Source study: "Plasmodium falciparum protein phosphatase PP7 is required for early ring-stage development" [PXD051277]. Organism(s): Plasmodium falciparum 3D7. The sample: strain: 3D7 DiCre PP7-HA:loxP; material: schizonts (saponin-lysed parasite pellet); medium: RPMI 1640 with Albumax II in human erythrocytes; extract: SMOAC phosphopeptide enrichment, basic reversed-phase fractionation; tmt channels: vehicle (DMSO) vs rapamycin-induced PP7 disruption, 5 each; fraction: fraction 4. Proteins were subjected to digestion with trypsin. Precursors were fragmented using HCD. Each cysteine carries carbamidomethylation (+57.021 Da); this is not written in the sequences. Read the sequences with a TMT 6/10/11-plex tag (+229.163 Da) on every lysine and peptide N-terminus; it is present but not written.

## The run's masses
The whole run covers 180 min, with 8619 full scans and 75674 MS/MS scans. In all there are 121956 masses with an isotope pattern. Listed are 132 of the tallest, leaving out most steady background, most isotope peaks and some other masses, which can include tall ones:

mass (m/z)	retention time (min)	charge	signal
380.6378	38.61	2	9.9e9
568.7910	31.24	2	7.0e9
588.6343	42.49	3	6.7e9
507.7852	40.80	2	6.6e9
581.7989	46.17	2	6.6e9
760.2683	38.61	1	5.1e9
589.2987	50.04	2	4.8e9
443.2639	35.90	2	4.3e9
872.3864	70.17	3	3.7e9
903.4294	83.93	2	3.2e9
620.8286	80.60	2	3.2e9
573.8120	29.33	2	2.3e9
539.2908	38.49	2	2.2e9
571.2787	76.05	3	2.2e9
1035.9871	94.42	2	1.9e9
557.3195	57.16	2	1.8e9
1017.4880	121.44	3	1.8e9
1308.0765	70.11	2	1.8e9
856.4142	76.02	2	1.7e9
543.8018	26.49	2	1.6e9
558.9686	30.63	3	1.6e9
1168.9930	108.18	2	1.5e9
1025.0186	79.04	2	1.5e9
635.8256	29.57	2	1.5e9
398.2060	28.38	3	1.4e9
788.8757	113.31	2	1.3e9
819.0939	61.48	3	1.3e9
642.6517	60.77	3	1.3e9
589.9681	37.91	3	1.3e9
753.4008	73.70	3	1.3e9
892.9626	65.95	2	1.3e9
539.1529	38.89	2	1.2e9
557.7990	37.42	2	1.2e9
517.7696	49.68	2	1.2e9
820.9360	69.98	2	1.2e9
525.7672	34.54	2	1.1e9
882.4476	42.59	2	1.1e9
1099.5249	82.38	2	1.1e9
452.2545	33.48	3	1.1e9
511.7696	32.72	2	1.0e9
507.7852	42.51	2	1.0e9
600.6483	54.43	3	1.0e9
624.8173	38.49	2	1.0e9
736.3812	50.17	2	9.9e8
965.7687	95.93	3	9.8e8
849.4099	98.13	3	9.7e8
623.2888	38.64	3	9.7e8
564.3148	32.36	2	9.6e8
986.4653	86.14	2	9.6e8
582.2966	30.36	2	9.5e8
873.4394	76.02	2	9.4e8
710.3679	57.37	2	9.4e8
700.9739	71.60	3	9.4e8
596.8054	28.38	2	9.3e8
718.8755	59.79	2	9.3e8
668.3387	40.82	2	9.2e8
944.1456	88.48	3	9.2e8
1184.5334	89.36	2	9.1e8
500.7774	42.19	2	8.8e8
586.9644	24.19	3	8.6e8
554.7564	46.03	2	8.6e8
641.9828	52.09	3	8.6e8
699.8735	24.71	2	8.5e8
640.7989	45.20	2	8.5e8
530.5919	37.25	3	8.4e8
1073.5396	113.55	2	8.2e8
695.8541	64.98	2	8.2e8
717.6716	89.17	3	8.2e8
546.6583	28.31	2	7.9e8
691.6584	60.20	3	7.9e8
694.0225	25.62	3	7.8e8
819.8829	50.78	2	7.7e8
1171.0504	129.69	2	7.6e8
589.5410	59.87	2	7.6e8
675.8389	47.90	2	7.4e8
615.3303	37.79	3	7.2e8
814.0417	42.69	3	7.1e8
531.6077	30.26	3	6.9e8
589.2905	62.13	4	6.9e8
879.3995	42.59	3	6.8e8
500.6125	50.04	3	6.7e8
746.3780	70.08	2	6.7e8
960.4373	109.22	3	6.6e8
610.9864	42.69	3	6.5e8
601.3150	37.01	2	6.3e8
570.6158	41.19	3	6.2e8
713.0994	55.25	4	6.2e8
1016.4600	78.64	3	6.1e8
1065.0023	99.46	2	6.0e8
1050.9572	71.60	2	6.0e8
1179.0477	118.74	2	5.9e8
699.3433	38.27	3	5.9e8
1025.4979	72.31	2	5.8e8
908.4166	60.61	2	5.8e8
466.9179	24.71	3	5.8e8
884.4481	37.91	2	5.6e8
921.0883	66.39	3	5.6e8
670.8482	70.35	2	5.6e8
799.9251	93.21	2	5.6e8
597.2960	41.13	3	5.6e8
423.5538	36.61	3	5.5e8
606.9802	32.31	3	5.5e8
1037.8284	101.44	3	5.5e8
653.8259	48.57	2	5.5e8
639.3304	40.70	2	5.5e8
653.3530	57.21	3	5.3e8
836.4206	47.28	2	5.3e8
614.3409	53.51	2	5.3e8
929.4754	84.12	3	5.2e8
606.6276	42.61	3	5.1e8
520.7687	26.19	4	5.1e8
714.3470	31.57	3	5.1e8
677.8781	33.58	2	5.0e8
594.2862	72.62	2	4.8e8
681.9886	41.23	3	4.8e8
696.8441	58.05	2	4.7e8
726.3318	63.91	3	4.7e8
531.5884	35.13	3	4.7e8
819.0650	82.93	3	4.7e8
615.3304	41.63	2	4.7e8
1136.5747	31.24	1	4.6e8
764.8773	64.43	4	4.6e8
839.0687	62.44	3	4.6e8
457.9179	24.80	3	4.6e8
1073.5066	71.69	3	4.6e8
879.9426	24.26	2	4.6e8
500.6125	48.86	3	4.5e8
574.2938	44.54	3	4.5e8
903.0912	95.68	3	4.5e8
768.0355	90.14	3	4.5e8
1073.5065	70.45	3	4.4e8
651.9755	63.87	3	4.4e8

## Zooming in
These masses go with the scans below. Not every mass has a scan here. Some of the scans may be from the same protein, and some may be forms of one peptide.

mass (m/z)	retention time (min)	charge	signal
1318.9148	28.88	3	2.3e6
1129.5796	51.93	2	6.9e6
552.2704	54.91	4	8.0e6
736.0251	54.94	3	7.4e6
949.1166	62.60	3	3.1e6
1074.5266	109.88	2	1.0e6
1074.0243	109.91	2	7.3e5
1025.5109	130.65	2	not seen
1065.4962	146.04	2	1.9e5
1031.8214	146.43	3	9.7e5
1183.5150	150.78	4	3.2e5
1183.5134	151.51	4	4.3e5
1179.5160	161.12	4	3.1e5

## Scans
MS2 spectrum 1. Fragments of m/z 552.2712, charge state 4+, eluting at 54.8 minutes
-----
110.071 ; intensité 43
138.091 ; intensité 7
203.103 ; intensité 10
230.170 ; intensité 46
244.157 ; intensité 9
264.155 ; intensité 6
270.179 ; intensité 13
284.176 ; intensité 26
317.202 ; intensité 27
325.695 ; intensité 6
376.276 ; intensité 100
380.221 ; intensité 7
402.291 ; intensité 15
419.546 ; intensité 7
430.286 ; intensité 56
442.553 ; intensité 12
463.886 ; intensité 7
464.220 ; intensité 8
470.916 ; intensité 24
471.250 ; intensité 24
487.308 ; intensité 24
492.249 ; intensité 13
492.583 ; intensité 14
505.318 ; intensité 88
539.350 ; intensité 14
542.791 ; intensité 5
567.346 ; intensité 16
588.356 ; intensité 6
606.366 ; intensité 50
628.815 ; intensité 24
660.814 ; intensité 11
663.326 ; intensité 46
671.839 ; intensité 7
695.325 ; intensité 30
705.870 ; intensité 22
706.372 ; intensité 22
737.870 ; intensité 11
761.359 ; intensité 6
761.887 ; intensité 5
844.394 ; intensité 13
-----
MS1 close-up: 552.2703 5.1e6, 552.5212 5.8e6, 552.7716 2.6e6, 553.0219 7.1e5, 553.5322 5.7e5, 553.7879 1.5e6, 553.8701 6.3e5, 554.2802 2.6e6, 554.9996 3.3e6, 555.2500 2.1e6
Candidate peptides:
  SLHM(+15.99)YRDGDS(+79.97)ITEK	confident
Source protein: Rad21/Rec8-like protein N-terminal domain-containing protein (PF3D7_1440100, Q8IL69)
Peak assignments:
376.28: y1
505.32: y2
430.29: b2
606.37: y3
230.17: intact tag
110.07: imm H
695.33: b10-98(2+)
317.20: b1
284.18: b3(2+)
487.31: y2-18
567.35: b3
402.29: a2
539.35: a3
660.81: b9(2+)
244.16: y2-18(2+)
588.36: y3-18

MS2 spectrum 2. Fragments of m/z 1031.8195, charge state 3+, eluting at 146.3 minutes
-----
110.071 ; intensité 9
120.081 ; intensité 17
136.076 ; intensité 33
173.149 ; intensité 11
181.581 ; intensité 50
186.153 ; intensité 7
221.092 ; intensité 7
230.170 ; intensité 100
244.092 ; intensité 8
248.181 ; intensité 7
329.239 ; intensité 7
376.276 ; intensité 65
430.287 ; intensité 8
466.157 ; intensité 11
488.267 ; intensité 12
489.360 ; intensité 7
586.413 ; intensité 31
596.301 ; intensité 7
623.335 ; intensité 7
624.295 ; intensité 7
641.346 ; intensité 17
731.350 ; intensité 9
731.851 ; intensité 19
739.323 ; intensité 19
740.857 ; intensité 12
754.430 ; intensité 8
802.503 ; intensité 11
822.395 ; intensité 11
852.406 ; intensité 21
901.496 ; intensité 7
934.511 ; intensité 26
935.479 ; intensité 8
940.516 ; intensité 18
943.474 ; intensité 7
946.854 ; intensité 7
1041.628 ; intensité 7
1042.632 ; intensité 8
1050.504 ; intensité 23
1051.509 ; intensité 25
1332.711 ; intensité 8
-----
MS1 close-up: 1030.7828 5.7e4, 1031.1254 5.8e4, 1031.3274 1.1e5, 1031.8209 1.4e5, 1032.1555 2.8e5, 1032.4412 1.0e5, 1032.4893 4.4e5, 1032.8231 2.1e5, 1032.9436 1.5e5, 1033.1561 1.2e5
Candidate peptides:
  GSNYGNIDARS(+79.97)DVVVGS(+79.97)IFS(+79.97)PIK	leaning
Source protein: Rad21/Rec8-like protein N-terminal domain-containing protein (PF3D7_1440100, Q8IL69), if the peptide is right
Peak assignments:
230.17: intact tag
376.28: y1
136.08: imm Y
586.41: y3
1051.51: b8 iso1
1050.50: b8
120.08: imm F
488.27: b3
802.50: y5-98
822.40: b6
731.35: b12-98(2+)
935.48: b7
489.36: y2

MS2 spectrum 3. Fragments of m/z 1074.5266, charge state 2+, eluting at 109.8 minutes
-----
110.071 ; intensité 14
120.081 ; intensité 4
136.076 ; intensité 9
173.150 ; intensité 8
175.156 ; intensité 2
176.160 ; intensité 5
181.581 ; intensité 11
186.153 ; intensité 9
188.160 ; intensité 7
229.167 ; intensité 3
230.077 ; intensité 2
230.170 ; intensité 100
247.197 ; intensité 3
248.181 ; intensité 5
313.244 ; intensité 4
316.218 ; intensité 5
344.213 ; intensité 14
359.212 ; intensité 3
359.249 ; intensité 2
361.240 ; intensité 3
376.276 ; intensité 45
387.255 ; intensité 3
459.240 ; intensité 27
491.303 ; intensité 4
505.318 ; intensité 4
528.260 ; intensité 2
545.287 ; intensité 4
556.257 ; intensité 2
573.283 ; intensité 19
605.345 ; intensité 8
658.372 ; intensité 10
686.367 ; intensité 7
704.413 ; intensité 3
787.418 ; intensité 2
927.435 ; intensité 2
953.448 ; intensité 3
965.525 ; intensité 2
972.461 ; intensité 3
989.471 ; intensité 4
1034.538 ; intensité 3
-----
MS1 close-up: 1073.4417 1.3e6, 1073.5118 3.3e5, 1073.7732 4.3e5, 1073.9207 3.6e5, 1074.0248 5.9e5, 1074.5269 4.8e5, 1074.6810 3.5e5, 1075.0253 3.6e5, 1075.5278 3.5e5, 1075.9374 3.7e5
Candidate peptides:
  NDNITS(+79.97)DINFVNDK with an M+1 precursor	fairly confident
Source protein: Rad21/Rec8-like protein N-terminal domain-containing protein (PF3D7_1440100, Q8IL69)
Peak assignments:
230.17: intact tag
376.28: y1
459.24: b2
573.28: b3
344.21: b1
658.37: a4
605.35: y3
686.37: b4
316.22: a1
120.08: imm F
491.30: y2
545.29: a3
704.41: y4
230.08: DN internal
965.53: y6
359.25: y1-17
556.26: b3-17
787.42: b5

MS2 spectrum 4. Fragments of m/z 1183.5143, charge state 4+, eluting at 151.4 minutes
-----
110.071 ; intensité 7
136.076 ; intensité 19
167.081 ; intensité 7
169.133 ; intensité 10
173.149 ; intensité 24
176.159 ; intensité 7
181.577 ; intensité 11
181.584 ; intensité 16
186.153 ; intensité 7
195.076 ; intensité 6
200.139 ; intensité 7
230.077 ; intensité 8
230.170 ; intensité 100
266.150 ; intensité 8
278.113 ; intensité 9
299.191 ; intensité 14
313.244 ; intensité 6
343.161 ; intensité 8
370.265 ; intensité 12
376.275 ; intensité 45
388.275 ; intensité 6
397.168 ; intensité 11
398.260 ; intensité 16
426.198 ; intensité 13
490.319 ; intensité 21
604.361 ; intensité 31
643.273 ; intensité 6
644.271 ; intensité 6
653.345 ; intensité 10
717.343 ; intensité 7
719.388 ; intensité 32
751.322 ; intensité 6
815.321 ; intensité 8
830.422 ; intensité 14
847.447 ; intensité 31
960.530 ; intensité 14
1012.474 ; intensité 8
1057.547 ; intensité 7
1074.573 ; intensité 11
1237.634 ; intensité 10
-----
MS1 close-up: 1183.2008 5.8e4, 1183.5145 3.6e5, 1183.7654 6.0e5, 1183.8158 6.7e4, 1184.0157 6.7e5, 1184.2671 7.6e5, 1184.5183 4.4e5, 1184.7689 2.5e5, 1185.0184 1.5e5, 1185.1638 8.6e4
Candidate peptides:
  S(+79.97)VM(+15.99)GDMNNLELNS(+79.97)LHRS(+79.97)ELYS(+79.97)PVNDIYNIQDNNK	tentative
  S(+79.97)VM(+15.99)GDMNNLELNSLHRS(+79.97)ELY(+79.97)S(+79.97)PVNDIYNIQDNNK	doubtful
  S(+79.97)VM(+15.99)GDMNNLELNS(+79.97)LHRSELY(+79.97)S(+79.97)PVNDIYNIQDNNK	doubtful
  S(+79.97)VM(+15.99)GDMNNLELNS(+79.97)LHRS(+79.97)ELY(+79.97)SPVNDIYNIQDNNK	doubtful
Source protein: Rad21/Rec8-like protein N-terminal domain-containing protein (PF3D7_1440100, Q8IL69)
Peak assignments for the leading candidate:
230.17: intact tag
376.28: y1
719.39: y4
604.36: y3
847.45: y5
490.32: y2
136.08: imm Y
398.26: b2-98
960.53: y6
830.42: y5-17
426.20: PVND internal
1074.57: y7
397.17: b1
1237.63: y8
278.11: YN internal
815.32: b5
343.16: NDI internal
230.08: ND internal
1057.55: y7-17
110.07: imm H
717.34: b5-98
751.32: b5-64
643.27: b3

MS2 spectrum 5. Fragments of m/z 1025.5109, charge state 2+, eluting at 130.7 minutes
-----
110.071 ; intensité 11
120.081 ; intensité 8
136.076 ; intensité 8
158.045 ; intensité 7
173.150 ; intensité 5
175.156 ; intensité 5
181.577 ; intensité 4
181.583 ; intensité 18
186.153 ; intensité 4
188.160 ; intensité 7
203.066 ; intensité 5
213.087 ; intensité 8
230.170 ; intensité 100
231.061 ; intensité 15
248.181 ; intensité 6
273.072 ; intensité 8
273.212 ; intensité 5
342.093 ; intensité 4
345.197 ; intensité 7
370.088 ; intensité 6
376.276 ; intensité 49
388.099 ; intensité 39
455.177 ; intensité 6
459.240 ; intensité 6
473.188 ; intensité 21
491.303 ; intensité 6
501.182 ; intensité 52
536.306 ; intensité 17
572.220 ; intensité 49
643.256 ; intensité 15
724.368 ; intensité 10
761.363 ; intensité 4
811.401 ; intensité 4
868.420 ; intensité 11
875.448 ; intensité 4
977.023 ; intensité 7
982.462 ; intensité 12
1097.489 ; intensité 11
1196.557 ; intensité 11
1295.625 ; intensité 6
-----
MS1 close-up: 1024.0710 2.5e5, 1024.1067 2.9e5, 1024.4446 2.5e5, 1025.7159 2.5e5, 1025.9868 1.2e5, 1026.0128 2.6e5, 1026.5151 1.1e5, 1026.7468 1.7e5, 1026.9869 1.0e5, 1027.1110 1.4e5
Candidate peptides:
  DNQSSLYS(+79.97)ILEDK	tentative
  DNQSSLY(+79.97)SILEDK	doubtful
  DNQS(+79.97)SLYSILEDK	doubtful
  DNQSS(+79.97)LYSILEDK	doubtful
Source protein: Rad21/Rec8-like protein N-terminal domain-containing protein (PF3D7_1440100, Q8IL69)
Peak assignments for the leading candidate:
230.17: intact tag
376.28: y1
136.08: imm Y
345.20: b1
491.30: y2
459.24: b2
761.36: b5

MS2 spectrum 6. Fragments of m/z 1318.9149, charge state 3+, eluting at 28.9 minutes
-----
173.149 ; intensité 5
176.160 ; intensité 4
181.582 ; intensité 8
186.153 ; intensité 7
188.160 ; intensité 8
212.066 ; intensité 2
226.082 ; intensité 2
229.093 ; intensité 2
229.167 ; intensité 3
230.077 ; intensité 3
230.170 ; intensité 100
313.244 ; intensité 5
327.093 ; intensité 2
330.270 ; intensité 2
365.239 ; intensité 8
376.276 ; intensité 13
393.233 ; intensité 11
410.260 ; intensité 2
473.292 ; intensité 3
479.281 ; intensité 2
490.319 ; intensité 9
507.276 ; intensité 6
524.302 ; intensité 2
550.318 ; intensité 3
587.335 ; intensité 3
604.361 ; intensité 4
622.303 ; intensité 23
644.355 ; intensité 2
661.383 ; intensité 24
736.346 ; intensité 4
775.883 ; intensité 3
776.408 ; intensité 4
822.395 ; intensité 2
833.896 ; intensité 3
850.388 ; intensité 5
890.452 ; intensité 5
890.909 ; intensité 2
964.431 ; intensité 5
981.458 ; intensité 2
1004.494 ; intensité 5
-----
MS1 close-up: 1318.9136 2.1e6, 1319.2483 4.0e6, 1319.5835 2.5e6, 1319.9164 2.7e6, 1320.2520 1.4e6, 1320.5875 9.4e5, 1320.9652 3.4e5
Candidate peptides:
  YNDNNNKNDDDNNQNNDDNNQNNDGNNK	confident
Source protein: Rad21/Rec8-like protein N-terminal domain-containing protein (PF3D7_1440100, Q8IL69)
Peak assignments:
230.17: intact tag
661.38: y4
622.30: b3
376.28: y1
393.23: b1
490.32: y2
365.24: a1
507.28: b2
1004.49: y7
890.45: y6
964.43: b6
850.39: b5
776.41: y5
736.35: b4
604.36: y3
473.29: y2-17
775.88: b9(2+)
230.08: ND internal
587.34: y3-17
479.28: a2
644.36: y4-17
890.91: b11(2+)
822.40: a5
229.09: NN internal

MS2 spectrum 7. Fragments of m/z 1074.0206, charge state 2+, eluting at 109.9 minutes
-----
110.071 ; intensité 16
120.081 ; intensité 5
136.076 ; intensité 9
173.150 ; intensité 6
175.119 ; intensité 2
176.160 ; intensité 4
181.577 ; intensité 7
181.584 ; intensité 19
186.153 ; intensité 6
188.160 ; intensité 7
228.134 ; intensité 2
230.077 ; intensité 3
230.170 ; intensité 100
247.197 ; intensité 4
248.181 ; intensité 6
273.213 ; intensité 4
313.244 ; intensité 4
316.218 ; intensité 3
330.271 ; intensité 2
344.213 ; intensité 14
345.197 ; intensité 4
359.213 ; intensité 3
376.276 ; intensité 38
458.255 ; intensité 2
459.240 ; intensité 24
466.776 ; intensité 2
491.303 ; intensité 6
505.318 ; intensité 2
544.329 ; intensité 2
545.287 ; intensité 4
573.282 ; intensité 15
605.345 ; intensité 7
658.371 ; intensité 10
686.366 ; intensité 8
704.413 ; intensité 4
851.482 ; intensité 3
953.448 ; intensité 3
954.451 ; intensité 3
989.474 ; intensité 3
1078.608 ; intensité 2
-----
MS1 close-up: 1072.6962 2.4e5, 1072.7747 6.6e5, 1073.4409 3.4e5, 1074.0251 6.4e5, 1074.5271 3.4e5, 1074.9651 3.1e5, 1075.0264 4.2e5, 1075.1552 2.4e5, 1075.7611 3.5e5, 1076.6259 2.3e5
Candidate peptides:
  NDNITS(+79.97)DINFVNDK	leaning
  NDNIT(+79.97)SDINFVNDK	doubtful
Source protein: Rad21/Rec8-like protein N-terminal domain-containing protein (PF3D7_1440100, Q8IL69)
Peak assignments for the leading candidate:
230.17: intact tag
376.28: y1
459.24: b2
573.28: b3
344.21: b1
658.37: a4
686.37: b4
605.35: y3
491.30: y2
120.08: imm F
545.29: a3
704.41: y4
316.22: a1
851.48: y5
1078.61: y7

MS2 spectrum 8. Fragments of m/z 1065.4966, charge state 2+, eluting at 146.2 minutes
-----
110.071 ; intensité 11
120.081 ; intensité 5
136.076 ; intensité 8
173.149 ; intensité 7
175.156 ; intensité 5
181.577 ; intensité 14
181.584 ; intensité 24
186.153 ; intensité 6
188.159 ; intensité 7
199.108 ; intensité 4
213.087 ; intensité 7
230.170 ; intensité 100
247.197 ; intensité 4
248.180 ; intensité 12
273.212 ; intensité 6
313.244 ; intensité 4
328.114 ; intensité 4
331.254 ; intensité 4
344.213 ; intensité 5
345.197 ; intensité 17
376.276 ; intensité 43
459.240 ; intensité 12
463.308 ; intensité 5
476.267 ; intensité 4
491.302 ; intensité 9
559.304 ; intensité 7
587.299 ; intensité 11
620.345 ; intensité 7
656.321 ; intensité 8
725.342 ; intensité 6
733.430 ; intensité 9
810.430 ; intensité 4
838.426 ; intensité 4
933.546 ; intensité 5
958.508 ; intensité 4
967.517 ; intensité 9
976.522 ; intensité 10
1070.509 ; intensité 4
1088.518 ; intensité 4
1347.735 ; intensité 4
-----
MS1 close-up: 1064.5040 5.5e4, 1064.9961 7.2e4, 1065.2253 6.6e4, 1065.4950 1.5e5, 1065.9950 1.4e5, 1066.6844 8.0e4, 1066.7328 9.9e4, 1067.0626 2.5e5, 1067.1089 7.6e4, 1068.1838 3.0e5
Candidate peptides:
  DNQS(+79.97)S(+79.97)LYSILEDK	tentative
  DNQS(+79.97)SLY(+79.97)SILEDK	doubtful
  DNQSS(+79.97)LY(+79.97)SILEDK	doubtful
Source protein: Rad21/Rec8-like protein N-terminal domain-containing protein (PF3D7_1440100, Q8IL69)
Peak assignments for the leading candidate:
230.17: intact tag
376.28: y1
345.20: b1
459.24: b2
587.30: b3
491.30: y2
733.43: y4
136.08: imm Y
656.32: b4-98
620.35: y3
559.30: a3
933.55: y6

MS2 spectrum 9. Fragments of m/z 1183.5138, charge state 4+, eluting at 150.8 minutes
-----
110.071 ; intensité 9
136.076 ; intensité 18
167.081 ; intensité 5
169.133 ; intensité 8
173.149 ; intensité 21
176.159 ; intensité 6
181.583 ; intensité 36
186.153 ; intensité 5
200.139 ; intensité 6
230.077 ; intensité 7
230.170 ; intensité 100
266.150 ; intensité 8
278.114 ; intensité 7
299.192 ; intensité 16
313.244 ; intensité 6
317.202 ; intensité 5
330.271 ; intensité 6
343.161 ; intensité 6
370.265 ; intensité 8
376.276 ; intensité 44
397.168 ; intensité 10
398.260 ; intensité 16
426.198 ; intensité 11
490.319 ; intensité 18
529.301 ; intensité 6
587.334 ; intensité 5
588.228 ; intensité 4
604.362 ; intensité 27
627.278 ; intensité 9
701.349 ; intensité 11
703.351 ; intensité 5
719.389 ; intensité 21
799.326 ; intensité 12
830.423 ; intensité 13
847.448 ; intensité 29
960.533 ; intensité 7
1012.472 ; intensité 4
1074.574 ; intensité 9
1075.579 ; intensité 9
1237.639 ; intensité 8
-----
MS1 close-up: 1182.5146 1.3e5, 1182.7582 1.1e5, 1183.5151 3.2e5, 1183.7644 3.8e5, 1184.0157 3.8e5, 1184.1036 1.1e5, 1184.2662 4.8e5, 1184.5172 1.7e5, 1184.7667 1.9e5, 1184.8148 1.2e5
Candidate peptides:
  S(+79.97)VMGDM(+15.99)NNLELNS(+79.97)LHRS(+79.97)ELYS(+79.97)PVNDIYNIQDNNK	tentative
  S(+79.97)VMGDM(+15.99)NNLELNSLHRS(+79.97)ELY(+79.97)S(+79.97)PVNDIYNIQDNNK	doubtful
  S(+79.97)VMGDM(+15.99)NNLELNS(+79.97)LHRSELY(+79.97)S(+79.97)PVNDIYNIQDNNK	doubtful
Source protein: Rad21/Rec8-like protein N-terminal domain-containing protein (PF3D7_1440100, Q8IL69), if the peptide is right
Peak assignments for the leading candidate:
230.17: intact tag
376.28: y1
847.45: y5
604.36: y3
719.39: y4
136.08: imm Y
490.32: y2
398.26: b2-98
830.42: y5-17
799.33: b5
426.20: PVND internal
701.35: b5-98
397.17: b1
627.28: b3
110.07: imm H
1075.58: y7 iso1
1074.57: y7
1237.64: y8
230.08: ND internal
960.53: y6
278.11: YN internal
529.30: b3-98
343.16: NDI internal
587.33: y3-17

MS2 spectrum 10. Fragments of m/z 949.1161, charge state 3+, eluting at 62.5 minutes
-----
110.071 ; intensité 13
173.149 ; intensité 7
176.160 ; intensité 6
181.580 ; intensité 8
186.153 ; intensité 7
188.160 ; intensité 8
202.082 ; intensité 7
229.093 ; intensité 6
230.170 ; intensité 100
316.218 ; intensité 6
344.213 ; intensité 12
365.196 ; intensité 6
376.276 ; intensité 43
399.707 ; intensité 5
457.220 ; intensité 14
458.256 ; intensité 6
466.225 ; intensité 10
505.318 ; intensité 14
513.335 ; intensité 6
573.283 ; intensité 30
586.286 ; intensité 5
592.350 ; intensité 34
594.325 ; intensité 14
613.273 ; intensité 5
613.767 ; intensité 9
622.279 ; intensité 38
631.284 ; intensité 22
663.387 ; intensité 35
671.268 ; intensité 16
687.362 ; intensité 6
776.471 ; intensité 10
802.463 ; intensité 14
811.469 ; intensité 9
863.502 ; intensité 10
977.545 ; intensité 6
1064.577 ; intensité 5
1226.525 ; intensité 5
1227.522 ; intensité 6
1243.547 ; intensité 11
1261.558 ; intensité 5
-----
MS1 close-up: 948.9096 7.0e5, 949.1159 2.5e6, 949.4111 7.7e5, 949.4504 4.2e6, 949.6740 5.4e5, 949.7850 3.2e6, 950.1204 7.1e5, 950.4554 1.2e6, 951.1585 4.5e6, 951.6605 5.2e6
Candidate peptides:
  NNDRS(+79.97)DTNDVLNNSNSLASEK	fairly confident
Source protein: Rad21/Rec8-like protein N-terminal domain-containing protein (PF3D7_1440100, Q8IL69)
Peak assignments:
230.17: intact tag
376.28: y1
622.28: b9-98(2+)
663.39: y4
592.35: y3
573.28: b3
671.27: b9(2+)
457.22: b6-98(2+)
505.32: y2
344.21: b1
1243.55: b9-98
776.47: y5
863.50: y6
202.08: NS internal
458.26: b2
316.22: a1
229.09: NN internal
977.55: y7
365.20: b4(2+)
399.71: b5-98(2+)
1226.53: b20-18(2+)
1064.58: y8

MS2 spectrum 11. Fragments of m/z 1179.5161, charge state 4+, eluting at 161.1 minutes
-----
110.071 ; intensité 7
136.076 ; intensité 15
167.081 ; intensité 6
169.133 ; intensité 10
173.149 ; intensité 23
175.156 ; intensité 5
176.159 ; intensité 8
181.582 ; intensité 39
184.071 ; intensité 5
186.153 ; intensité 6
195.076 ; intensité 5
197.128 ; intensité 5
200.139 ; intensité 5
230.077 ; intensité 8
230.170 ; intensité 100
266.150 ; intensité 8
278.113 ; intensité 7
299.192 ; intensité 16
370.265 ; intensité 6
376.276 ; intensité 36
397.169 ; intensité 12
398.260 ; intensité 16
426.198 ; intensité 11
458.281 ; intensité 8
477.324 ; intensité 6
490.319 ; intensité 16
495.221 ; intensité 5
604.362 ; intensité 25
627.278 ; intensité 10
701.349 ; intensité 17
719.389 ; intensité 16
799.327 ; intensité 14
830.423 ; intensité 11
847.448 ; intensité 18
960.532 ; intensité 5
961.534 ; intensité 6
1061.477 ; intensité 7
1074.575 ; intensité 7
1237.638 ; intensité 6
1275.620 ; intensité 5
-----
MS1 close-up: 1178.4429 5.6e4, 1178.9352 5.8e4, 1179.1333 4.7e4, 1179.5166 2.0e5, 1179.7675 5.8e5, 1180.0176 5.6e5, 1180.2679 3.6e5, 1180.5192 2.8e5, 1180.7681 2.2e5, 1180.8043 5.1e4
Candidate peptides:
  S(+79.97)VMGDMNNLELNS(+79.97)LHRS(+79.97)ELYS(+79.97)PVNDIYNIQDNNK	tentative
  S(+79.97)VMGDMNNLELNSLHRS(+79.97)ELY(+79.97)S(+79.97)PVNDIYNIQDNNK	doubtful
  S(+79.97)VMGDMNNLELNS(+79.97)LHRSELY(+79.97)S(+79.97)PVNDIYNIQDNNK	doubtful
Source protein: Rad21/Rec8-like protein N-terminal domain-containing protein (PF3D7_1440100, Q8IL69), if the peptide is right
Peak assignments for the leading candidate:
230.17: intact tag
376.28: y1
604.36: y3
847.45: y5
701.35: b5-98
490.32: y2
398.26: b2-98
719.39: y4
136.08: imm Y
799.33: b5
397.17: b1
830.42: y5-17
426.20: PVND internal
169.13: PV-28 internal
627.28: b3
230.08: ND internal
110.07: imm H
278.11: YN internal
1074.58: y7
1237.64: y8
961.53: y6 iso1
960.53: y6
197.13: PV internal

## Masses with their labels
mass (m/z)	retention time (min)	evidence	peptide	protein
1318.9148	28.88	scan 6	YNDNNNKNDDDNNQNNDDNNQNNDGNNK	Rad21/Rec8-like protein N-terminal domain-containing protein (Q8IL69)
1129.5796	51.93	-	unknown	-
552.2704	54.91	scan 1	SLHM(+15.99)YRDGDS(+79.97)ITEK	Rad21/Rec8-like protein N-terminal domain-containing protein (Q8IL69)
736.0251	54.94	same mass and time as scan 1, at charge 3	SLHM(+15.99)YRDGDS(+79.97)ITEK	Rad21/Rec8-like protein N-terminal domain-containing protein (Q8IL69)
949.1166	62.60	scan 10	NNDRS(+79.97)DTNDVLNNSNSLASEK	Rad21/Rec8-like protein N-terminal domain-containing protein (Q8IL69)
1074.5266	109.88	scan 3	NDNITS(+79.97)DINFVNDK with an M+1 precursor	Rad21/Rec8-like protein N-terminal domain-containing protein (Q8IL69)
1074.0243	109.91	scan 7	NDNITS(+79.97)DINFVNDK (site uncertain)	Rad21/Rec8-like protein N-terminal domain-containing protein (Q8IL69)
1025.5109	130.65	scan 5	DNQSSLYS(+79.97)ILEDK (site uncertain)	Rad21/Rec8-like protein N-terminal domain-containing protein (Q8IL69)
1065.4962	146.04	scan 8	DNQS(+79.97)S(+79.97)LYSILEDK (site uncertain)	Rad21/Rec8-like protein N-terminal domain-containing protein (Q8IL69)
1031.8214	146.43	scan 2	GSNYGNIDARS(+79.97)DVVVGS(+79.97)IFS(+79.97)PIK (uncertain)	Rad21/Rec8-like protein N-terminal domain-containing protein (Q8IL69), if the peptide is right
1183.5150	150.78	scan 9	S(+79.97)VMGDM(+15.99)NNLELNS(+79.97)LHRS(+79.97)ELYS(+79.97)PVNDIYNIQDNNK (only a guess)	Rad21/Rec8-like protein N-terminal domain-containing protein (Q8IL69), if the peptide is right
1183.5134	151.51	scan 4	S(+79.97)VM(+15.99)GDMNNLELNS(+79.97)LHRS(+79.97)ELYS(+79.97)PVNDIYNIQDNNK (site uncertain)	Rad21/Rec8-like protein N-terminal domain-containing protein (Q8IL69)
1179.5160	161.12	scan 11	S(+79.97)VMGDMNNLELNS(+79.97)LHRS(+79.97)ELYS(+79.97)PVNDIYNIQDNNK (only a guess)	Rad21/Rec8-like protein N-terminal domain-containing protein (Q8IL69), if the peptide is right

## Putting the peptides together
- Scans 1, 3, 4, 5, 6, 7, 8 and 10: 6 peptides of Rad21/Rec8-like protein N-terminal domain-containing protein (PF3D7_1440100, Q8IL69). These scans cover residues 318-351, 531-579, 851-878 and 905-917 of its 1014 residues. Scans 2, 9 and 11 may belong here too.